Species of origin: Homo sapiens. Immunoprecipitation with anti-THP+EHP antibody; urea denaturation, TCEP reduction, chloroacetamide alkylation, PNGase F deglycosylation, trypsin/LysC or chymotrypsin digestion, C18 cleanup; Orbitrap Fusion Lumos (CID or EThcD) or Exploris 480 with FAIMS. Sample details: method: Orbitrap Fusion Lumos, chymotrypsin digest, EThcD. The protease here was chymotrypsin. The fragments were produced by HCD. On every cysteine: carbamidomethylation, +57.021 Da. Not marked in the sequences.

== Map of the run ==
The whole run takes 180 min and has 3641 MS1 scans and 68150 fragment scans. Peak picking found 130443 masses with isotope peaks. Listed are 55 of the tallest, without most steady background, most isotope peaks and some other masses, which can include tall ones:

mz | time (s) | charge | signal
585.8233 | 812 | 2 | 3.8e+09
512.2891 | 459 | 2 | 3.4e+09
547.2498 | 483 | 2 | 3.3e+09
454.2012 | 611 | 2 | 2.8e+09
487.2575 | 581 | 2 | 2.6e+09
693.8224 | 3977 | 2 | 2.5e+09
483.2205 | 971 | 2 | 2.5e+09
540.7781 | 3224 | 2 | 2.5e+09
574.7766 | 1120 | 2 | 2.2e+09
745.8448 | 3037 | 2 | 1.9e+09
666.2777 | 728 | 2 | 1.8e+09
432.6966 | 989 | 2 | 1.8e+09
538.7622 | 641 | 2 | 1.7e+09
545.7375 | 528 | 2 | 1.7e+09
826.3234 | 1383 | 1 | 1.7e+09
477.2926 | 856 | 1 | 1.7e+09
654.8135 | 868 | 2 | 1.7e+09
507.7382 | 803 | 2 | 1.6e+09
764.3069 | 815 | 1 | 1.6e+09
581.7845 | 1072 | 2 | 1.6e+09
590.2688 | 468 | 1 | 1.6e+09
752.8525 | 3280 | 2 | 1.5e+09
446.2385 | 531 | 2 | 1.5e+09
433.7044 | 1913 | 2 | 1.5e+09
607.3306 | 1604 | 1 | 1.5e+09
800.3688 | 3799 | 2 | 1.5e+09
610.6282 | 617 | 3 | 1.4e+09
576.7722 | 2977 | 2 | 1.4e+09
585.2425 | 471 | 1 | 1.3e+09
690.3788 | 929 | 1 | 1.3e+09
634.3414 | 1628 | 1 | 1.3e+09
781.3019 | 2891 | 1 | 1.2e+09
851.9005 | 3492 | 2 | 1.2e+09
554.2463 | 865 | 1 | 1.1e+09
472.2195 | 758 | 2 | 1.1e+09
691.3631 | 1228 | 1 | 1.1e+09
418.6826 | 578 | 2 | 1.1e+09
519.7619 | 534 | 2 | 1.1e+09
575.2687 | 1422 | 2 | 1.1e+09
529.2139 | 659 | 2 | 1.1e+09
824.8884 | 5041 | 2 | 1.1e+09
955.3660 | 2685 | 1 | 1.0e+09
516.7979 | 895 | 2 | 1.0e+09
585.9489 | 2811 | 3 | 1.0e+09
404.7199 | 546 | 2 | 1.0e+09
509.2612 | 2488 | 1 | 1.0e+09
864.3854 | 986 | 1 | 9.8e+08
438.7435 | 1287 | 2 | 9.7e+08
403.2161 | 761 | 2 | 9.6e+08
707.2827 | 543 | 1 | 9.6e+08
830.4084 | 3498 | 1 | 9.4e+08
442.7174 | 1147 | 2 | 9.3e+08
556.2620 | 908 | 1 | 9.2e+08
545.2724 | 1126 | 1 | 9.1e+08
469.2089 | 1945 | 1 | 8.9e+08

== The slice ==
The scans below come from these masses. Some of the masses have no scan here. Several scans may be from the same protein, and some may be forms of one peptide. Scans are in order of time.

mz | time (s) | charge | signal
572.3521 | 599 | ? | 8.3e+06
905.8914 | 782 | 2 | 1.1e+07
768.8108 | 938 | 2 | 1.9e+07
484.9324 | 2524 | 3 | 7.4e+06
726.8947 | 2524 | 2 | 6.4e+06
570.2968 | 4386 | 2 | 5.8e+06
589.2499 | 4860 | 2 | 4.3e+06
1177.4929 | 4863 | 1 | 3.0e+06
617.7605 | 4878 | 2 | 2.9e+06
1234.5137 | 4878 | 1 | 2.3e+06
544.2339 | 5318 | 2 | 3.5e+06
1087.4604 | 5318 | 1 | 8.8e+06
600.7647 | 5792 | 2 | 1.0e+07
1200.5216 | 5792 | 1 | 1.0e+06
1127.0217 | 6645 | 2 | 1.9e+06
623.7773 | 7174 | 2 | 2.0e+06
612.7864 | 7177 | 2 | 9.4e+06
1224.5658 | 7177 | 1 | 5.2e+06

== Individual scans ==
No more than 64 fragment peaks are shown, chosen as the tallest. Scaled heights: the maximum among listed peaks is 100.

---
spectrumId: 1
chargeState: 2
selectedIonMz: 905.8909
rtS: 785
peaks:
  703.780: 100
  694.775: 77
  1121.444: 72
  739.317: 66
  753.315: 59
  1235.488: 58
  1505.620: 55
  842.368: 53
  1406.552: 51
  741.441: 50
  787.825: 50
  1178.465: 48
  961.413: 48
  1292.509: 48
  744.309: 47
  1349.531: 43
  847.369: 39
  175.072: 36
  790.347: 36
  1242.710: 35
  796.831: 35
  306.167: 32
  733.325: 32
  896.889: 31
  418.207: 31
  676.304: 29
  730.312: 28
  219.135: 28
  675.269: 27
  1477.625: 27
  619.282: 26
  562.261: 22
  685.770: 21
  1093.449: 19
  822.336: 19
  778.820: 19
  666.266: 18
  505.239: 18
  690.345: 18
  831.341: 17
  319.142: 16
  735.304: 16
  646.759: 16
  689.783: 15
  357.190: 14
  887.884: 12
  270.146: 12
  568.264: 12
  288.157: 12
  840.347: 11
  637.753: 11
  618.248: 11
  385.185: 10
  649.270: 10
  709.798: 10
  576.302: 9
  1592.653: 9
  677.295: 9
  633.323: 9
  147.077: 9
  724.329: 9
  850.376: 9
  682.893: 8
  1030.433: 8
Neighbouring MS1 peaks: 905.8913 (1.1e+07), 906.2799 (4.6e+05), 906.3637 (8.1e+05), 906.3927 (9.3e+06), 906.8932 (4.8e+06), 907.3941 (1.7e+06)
Fragment ions:
ion	m/z
y2	219.135
y3	306.167
y7	576.302
y8	633.323
y9	690.345
y10	850.376
b2	175.072
b4	418.207
b5	505.239
b6	562.261
b7	619.282
b8	676.304
b9	733.325
b10	790.347
b11	847.369
b13	961.413
b14	1121.444
b15	1178.465
b16	1235.488
b16(2+)	618.248
b17	1292.509
b17(2+)	646.759
b18	1349.531
b18(2+)	675.269
b19	1406.552
b19(2+)	703.780
b20	1505.620
b20(2+)	753.315
b21	1592.653
b21(2+)	796.831
b22(2+)	840.347
y3-18	288.157
b17-18(2+)	637.753
b18-18(2+)	666.266
b19-18(2+)	694.775
b20-18(2+)	744.309
b21-18(2+)	787.825
b22-18(2+)	831.341
a2	147.077
a14	1093.449
a20	1477.625
precursor-18(2+)	896.889
Peptide matches:
#1 SSSRSGGGGGGGGCGGGGGVSSL (0.99)

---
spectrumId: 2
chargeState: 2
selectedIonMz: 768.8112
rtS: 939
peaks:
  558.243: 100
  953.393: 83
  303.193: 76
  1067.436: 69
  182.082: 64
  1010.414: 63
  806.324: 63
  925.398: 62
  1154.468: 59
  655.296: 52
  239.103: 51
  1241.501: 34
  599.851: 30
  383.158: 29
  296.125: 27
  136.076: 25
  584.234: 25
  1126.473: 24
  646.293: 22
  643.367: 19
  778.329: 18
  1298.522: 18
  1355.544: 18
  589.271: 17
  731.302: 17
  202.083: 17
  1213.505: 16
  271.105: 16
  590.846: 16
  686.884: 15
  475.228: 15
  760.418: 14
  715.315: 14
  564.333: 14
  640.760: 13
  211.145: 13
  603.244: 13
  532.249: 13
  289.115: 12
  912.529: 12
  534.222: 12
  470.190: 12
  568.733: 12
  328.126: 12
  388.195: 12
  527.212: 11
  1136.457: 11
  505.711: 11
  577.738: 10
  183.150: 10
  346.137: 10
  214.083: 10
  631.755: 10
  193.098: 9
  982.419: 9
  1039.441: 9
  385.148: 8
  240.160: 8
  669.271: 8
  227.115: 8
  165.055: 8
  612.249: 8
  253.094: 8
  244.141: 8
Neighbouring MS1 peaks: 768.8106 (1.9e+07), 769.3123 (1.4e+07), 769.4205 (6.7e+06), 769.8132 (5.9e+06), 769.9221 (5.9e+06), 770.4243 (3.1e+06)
Fragment ions:
ion	m/z
y1	182.082
y2	239.103
y3	296.125
y4	383.158
y5	470.190
y6	527.212
y7	584.234
y8	731.302
b2	244.141
b4	388.195
b5	475.228
b6	532.249
b7	589.271
b8	646.293
b9	806.324
b10	953.393
b11	1010.414
b11(2+)	505.711
b12	1067.436
b12(2+)	534.222
b13	1154.468
b13(2+)	577.738
b14	1241.501
b15	1298.522
b16	1355.544
b2-17	227.115
b13-18	1136.457
b13-18(2+)	568.733
b14-18(2+)	612.249
b15-18(2+)	640.760
b16-18(2+)	669.271
a9	778.329
a10	925.398
a11	982.419
a12	1039.441
a13	1126.473
a14	1213.505
SGG internal	202.083
GSSG internal	289.115
imm(Y)	136.076
Peptide matches:
#1 SRGSSGGGCFGGSSGGY (0.99)

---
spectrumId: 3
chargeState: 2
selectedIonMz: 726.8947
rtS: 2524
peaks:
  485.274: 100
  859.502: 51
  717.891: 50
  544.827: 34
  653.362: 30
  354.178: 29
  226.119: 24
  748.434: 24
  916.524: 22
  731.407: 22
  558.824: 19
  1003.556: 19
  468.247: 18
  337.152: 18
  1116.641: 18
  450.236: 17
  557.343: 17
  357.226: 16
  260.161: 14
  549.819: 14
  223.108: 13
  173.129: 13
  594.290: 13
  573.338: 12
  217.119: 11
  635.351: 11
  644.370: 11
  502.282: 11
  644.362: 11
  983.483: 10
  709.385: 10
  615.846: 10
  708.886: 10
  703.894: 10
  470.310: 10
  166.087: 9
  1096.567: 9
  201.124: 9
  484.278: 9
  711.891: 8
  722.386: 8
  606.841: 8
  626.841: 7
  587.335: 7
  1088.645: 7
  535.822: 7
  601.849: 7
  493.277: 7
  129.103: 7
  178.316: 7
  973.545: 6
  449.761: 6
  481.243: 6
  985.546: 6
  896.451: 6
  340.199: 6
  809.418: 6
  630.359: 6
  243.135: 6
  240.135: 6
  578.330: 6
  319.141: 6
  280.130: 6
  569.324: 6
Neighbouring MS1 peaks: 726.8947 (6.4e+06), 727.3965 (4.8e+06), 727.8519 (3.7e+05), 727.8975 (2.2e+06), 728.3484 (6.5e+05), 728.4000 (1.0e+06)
Fragment ions:
ion	m/z
y1	166.087
y2	223.108
y3	280.130
y4	337.152
y5	450.236
y7	594.290
y8	722.386
y9	809.418
y10	896.451
y11	983.483
y12	1096.567
y13(2+)	626.841
b2	201.124
b3	357.226
b4	470.310
b5	557.343
b6	644.370
b7	731.407
b8	859.502
b9	916.524
b10	1003.556
b10(2+)	502.282
b11	1116.641
b11(2+)	558.824
b12(2+)	587.335
b13(2+)	615.846
b14(2+)	644.362
y4-18	319.141
b3-17	340.199
b9-18(2+)	449.761
b10-18	985.546
b10-18(2+)	493.277
b11-18(2+)	549.819
b12-18(2+)	578.330
b13-18(2+)	606.841
b14-18(2+)	635.351
a2	173.129
a11	1088.645
precursor-18(2+)	717.891
Peptide matches:
#1 SLRISSSKGSLGGGF (0.99)

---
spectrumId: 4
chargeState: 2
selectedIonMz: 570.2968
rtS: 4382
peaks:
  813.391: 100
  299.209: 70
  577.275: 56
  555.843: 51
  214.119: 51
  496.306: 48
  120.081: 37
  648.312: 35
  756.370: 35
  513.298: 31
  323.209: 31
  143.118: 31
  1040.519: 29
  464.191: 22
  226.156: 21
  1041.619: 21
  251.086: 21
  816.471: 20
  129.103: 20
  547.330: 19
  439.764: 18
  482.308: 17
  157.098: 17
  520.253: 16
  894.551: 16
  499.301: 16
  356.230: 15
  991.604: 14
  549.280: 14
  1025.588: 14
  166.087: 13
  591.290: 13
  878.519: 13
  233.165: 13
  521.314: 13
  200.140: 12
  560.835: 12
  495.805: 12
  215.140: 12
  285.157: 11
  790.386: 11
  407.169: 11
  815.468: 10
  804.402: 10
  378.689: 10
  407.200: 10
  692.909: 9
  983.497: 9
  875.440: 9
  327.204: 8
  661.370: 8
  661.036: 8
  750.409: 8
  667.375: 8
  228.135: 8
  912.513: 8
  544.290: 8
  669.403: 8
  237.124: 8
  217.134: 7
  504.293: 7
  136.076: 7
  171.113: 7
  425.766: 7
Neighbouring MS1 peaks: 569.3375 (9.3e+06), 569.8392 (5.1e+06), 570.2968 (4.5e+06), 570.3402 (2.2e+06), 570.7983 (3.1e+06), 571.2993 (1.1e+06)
Fragment ions:
ion	m/z
y1	166.087
y2	237.124
y5	544.290
y7	756.370
y7(2+)	378.689
y8	813.391
y8(2+)	407.200
y10	983.497
y11	1040.519
b2	157.098
b3	214.119
b4	327.204
b9	790.386
a2	129.103
a4	299.209
GGI internal	228.135
GGIG internal	285.157
PDGH internal	407.169
PDGHI internal	520.253
PDGHIA internal	591.290
imm(F)	120.081
Peptide matches:
#1 VGGIGPDGHIAF (0.99)

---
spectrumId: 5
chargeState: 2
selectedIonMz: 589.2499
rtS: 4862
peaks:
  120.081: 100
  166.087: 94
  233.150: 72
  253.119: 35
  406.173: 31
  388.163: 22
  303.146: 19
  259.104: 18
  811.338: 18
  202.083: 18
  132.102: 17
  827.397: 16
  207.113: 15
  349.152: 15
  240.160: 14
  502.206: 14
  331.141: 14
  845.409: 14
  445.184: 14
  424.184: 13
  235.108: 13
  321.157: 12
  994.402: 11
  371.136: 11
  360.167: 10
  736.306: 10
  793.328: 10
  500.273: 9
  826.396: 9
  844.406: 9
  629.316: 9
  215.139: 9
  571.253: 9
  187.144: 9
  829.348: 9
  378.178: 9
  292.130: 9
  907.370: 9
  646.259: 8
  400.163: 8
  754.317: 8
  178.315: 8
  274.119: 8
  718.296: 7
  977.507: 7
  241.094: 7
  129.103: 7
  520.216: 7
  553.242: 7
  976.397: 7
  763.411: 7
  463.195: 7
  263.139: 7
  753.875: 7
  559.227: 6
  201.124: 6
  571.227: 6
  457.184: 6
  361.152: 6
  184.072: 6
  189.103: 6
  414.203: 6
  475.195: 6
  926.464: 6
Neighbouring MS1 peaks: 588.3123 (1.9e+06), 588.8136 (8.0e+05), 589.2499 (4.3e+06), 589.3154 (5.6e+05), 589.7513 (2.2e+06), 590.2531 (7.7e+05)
Fragment ions:
ion	m/z
y1	166.087
y2	253.119
y5	424.184
y6	571.253
y10	829.348
b3	202.083
b4	349.152
b5	406.173
b6	463.195
b7	520.216
b9	754.317
b10	811.338
y2-18	235.108
y3-18	292.130
y6-18	553.242
b3-18	184.072
b4-18	331.141
b5-18	388.163
b6-18	445.184
b7-18	502.206
b9-18	736.306
b10-18	793.328
b12-18	907.370
b13-18	994.402
a4	321.157
a5	378.178
GGGS internal	259.104
imm(F)	120.081
Peptide matches:
#1 GGSFGGGSFGGGSF (0.99)

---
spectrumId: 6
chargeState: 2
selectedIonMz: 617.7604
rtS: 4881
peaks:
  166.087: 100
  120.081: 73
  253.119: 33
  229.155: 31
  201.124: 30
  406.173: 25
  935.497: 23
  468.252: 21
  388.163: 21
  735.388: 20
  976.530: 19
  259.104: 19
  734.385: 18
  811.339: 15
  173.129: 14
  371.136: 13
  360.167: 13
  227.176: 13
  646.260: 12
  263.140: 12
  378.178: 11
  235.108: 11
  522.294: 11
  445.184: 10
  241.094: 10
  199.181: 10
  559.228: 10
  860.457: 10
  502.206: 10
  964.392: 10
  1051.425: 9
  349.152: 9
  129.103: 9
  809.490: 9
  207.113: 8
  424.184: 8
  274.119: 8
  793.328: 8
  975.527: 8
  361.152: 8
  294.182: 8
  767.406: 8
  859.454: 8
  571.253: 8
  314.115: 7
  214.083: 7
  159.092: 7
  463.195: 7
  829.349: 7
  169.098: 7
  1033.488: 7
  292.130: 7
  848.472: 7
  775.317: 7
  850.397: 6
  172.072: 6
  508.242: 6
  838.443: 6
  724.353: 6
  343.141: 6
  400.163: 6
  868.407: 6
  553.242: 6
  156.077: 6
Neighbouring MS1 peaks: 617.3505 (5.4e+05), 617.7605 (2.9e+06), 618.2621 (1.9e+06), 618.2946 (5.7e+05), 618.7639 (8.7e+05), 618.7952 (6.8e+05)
Against scan 5, the neutral mass is about 57.02 Da heavier. Recurring here: that scan's y1, y2, y5, y6 and y10. Moved by the same mass: scan 5's b3 to 259.104 (b4 here), b4 to 406.173 (b5 here), b5 to 463.195 (b6 here), b9 to 811.339 (b10 here).
Fragment ions:
ion	m/z
y1	166.087
y2	253.119
y5	424.184
y6	571.253
y10	829.349
b3	172.072
b4	259.104
b5	406.173
b6	463.195
b10	811.339
y2-18	235.108
y3-18	292.130
y4-18	349.152
y6-18	553.242
b4-18	241.094
b5-18	388.163
b6-18	445.184
b7-18	502.206
b8-18	559.228
b9-18	646.260
b10-18	793.328
b13-18	964.392
b14-18	1051.425
a5	378.178
imm(F)	120.081
Peptide matches:
#1 GGGSFGGGSFGGGSF (0.99)

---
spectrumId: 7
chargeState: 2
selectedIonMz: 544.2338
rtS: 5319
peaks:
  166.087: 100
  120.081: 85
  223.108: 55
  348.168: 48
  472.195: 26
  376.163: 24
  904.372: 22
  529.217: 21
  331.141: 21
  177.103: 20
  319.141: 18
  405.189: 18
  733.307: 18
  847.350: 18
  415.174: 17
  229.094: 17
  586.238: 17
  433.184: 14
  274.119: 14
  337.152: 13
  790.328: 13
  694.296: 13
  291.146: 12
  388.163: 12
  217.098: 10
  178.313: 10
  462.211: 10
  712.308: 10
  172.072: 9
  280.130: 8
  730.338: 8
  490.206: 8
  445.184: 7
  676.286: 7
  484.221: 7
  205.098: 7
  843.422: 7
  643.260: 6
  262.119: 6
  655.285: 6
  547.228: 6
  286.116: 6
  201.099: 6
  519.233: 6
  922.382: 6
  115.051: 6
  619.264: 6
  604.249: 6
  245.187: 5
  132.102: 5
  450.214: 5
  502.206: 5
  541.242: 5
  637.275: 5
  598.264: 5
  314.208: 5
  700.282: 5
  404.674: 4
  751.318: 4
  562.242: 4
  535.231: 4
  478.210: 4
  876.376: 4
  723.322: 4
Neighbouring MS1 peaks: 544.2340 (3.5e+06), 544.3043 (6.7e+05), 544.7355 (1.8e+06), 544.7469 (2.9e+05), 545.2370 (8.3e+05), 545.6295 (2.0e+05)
Fragment ions:
ion	m/z
y1	166.087
y2	223.108
y3	280.130
y4	337.152
y5	484.221
y6	541.242
y7	598.264
y8	655.285
y9	712.308
b2	115.051
b3	172.072
b4	229.094
b5	376.163
b6	433.184
b7	490.206
b8	547.228
b9	604.249
b10	751.318
b13	922.382
y2-18	205.098
y3-18	262.119
y4-18	319.141
b6-18	415.174
b7-18	472.195
b8-18	529.217
b9-18	586.238
b10-18	733.307
b11-18	790.328
b12-18	847.350
b13-18	904.372
a4	201.099
a5	348.168
a6	405.189
a7	462.211
a8	519.233
a10	723.322
precursor-18(2+)	535.231
imm(F)	120.081
Peptide matches:
#1 GGGGFGGGGFGGGF (0.98)

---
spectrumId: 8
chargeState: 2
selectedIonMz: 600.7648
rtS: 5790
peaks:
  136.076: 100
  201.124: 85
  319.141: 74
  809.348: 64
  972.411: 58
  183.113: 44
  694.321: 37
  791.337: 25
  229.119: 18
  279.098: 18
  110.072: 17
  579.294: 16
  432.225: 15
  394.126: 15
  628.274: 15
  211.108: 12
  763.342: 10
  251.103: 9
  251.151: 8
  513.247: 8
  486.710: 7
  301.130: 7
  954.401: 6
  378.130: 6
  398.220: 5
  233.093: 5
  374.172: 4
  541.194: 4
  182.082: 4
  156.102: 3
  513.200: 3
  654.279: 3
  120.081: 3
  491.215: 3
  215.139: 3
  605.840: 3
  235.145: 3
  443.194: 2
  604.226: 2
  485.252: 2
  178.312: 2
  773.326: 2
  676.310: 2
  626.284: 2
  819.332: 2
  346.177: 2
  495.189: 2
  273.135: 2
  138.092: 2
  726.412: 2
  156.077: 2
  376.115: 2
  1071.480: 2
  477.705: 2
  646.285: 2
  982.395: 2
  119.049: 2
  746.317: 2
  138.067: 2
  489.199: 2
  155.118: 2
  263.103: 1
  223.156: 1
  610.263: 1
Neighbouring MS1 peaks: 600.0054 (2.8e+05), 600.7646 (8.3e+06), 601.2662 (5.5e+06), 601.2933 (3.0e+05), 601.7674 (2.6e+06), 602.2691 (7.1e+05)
Fragment ions:
ion	m/z
y1	182.082
y2	319.141
y3	432.225
y4	579.294
y5	694.321
y6	809.348
y7	972.411
y7(2+)	486.710
y8	1071.480
b2	229.119
y2-18	301.130
y5-18	676.310
y6-18	791.337
y7-18	954.401
y7-18(2+)	477.705
b2-18	211.108
b3-18	374.172
b4-18	489.199
b5-18	604.226
a2	201.124
LH-28 internal	223.156
YD-28 internal	251.103
LH internal	251.151
DF internal	263.103
YD internal	279.098
DDF internal	378.130
YDD internal	394.126
FLH internal	398.220
DDFL internal	491.215
DFLH internal	513.247
YDDF internal	541.194
imm(H)	110.072
imm(F)	120.081
imm(Y)	136.076
Peptide matches:
#1 EVYDDFLHY (0.99)

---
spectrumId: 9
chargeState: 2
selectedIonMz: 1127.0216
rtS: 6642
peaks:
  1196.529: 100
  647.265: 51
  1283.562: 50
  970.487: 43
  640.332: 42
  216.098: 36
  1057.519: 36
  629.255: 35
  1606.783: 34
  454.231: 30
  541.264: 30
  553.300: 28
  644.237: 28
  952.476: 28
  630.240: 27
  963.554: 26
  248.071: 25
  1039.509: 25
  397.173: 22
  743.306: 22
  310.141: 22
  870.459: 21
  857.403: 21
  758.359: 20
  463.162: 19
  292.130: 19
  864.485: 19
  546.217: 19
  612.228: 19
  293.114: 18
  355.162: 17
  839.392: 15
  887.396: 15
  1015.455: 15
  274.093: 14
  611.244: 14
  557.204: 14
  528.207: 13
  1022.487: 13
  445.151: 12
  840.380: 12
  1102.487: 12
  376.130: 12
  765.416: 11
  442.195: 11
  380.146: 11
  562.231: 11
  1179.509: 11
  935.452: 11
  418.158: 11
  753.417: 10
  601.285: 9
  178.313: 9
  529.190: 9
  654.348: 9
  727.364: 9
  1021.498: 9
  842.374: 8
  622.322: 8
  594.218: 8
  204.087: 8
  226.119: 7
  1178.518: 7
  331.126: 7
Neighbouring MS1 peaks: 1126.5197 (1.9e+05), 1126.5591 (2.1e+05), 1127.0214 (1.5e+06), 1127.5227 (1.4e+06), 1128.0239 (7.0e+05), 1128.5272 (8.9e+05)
Fragment ions:
ion	m/z
y2	310.141
y3	397.173
y4	557.204
y5	644.237
y6	743.306
y7	842.374
y10	1196.529
y11	1283.562
y14	1606.783
b2	216.098
b3	331.126
b4	418.158
b5	546.217
b6	647.265
b8	857.403
b9	970.487
b10	1057.519
y2-18	292.130
y2-17	293.114
y3-17	380.146
y10-18	1178.518
y10-17	1179.509
b5-18	528.207
b5-17	529.190
b6-18	629.255
b6-17	630.240
b8-18	839.392
b8-17	840.380
b9-18	952.476
b10-18	1039.509
PQ internal	226.119
SC internal	248.071
PQE internal	355.162
CSQ internal	376.130
SPQE internal	442.195
PQEV internal	454.231
SCSQ internal	463.162
PQEVV internal	553.300
PQEVVS internal	640.332
Peptide matches:
#1 TNN(+0.98)SQTPILSPQEVVSCSQY (0.85)
#2 TN(+0.98)NSQTPILSPQEVVSCSQY (0.10)

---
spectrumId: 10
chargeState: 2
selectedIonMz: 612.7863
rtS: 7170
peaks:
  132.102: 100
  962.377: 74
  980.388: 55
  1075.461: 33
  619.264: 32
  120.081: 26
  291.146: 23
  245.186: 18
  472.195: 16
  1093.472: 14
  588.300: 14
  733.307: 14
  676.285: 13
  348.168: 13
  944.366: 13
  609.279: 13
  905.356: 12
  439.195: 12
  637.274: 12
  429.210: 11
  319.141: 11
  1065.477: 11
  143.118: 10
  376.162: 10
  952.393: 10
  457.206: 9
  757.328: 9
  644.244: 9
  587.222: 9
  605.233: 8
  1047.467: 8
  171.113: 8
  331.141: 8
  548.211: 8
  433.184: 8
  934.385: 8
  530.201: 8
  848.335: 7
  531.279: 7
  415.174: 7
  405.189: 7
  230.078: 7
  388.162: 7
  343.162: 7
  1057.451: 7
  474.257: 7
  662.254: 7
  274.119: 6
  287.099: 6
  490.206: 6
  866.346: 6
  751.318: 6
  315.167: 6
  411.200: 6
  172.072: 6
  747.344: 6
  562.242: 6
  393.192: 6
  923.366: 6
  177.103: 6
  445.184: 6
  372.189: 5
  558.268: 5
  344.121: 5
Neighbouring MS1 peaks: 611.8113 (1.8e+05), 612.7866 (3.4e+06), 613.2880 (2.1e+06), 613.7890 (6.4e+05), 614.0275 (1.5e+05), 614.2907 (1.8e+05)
Fragment ions:
ion	m/z
y1	132.102
y2	245.186
y5	474.257
y6	531.279
y7	588.300
b3	172.072
b4	319.141
b5	376.162
b6	433.184
b7	490.206
b8	637.274
b10	751.318
b11	866.346
b12	923.366
b13	980.388
b14	1093.472
b6-18	415.174
b7-18	472.195
b8-18	619.264
b9-18	676.285
b10-18	733.307
b11-18	848.335
b12-18	905.356
b13-18	962.377
b14-18	1075.461
a4	291.146
a5	348.168
a6	405.189
a8	609.279
a13	952.393
a14	1065.477
GL-28 internal	143.118
GL internal	171.113
GGD internal	230.078
GGDG internal	287.099
DGGL internal	343.162
imm(F)	120.081
Peptide matches:
#1 GGGFGGGFGGDGGLL (0.99)

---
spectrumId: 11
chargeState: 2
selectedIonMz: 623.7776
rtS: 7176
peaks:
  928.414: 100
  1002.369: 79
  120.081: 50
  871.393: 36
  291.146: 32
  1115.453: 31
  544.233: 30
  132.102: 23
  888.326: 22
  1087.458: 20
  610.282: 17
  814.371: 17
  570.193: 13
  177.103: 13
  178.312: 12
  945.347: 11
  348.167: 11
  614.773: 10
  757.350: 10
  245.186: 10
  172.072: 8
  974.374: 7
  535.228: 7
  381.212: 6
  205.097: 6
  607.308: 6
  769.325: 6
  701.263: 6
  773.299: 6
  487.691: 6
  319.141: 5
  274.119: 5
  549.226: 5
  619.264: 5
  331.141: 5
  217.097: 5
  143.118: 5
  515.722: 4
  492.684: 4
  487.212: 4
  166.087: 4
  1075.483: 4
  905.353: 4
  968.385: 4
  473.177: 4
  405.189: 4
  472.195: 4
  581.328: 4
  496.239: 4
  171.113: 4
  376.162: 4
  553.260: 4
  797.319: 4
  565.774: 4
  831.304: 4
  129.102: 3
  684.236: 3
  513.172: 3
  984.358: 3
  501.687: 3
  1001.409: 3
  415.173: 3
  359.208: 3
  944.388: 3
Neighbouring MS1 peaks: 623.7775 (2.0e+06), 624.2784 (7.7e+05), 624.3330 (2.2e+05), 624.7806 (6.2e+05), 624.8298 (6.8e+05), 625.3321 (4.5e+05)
Compared with scan 10, the neutral mass is about 21.98 Da heavier. The peaks in common include that scan's b3, b4, b5, y1 and y2. Shifted by that mass: that scan's b11 to 888.326, b12 to 945.347, b13 to 1002.369, b14 to 1115.453, y5 to 496.239.
Fragment ions:
ion	m/z
y1	132.102
y2	245.186
y5	496.239
y6	553.260
y7	610.282
y8	757.350
y9	814.371
y10	871.393
y11	928.414
y12	1075.483
b3	172.072
b4	319.141
b5	376.162
b11	888.326
b12	945.347
b13	1002.369
b14	1115.453
b6-18	415.173
b7-18	472.195
b8-18	619.264
b13-18	984.358
a4	291.146
a5	348.167
a13	974.374
a14	1087.458
precursor-18(2+)	614.773
GL-28 internal	143.118
GL internal	171.113
GF-28 internal	177.103
GF internal	205.097
imm(F)	120.081
Peptide matches:
#1 GGGFGGGFGGDGGLL and a sodium ion in place of a proton (+21.982 Da), position not fixed by the fragments (0.90)

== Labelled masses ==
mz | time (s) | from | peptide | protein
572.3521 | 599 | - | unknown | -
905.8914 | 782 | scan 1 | SSSRSGGGGGGGGCGGGGGVSSL | KRT10 (or a close relative), a contaminant
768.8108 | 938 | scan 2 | SRGSSGGGCFGGSSGGY | KRT10 (or a close relative), a contaminant
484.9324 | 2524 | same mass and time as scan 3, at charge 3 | SLRISSSKGSLGGGF | KRT10 (or a close relative), a contaminant
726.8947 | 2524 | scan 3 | SLRISSSKGSLGGGF | KRT10 (or a close relative), a contaminant
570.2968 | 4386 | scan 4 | VGGIGPDGHIAF | GNPDA1 (or a close relative)
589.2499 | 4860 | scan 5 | GGSFGGGSFGGGSF | KRT10 (or a close relative), a contaminant
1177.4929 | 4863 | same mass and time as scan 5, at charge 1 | GGSFGGGSFGGGSF | KRT10 (or a close relative), a contaminant
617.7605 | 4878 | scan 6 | GGGSFGGGSFGGGSF | KRT10 (or a close relative), a contaminant
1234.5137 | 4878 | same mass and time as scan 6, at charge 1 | GGGSFGGGSFGGGSF | KRT10 (or a close relative), a contaminant
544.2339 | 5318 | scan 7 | GGGGFGGGGFGGGF | KRT10 (or a close relative), a contaminant
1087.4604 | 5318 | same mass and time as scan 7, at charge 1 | GGGGFGGGGFGGGF | KRT10 (or a close relative), a contaminant
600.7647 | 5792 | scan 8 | EVYDDFLHY | CTSC
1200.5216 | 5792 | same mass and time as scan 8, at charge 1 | EVYDDFLHY | CTSC
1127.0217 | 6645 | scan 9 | TNN(+0.98)SQTPILSPQEVVSCSQY (site uncertain) | CTSC
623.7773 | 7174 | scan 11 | GGGFGGGFGGDGGLL plus a sodium ion in place of a proton (+21.982 Da), site not determined | KRT10 (or a close relative), a contaminant
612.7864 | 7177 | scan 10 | GGGFGGGFGGDGGLL | KRT10 (or a close relative), a contaminant
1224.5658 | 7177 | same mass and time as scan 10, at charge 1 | GGGFGGGFGGDGGLL | KRT10 (or a close relative), a contaminant

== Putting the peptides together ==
- Scans 1, 2, 3, 5, 6, 7, 10 and 11: 7 peptides of Keratin, type I cytoskeletal 10 (KRT10, P13645), a common contaminant. These scans cover residues 12-47, 58-74 and 103-142 of its 584 residues.
- Scans 8 and 9: 2 peptides of Dipeptidyl peptidase 1 (CTSC, P53634). These scans cover residues 275-294 and 375-383 of its 463 residues.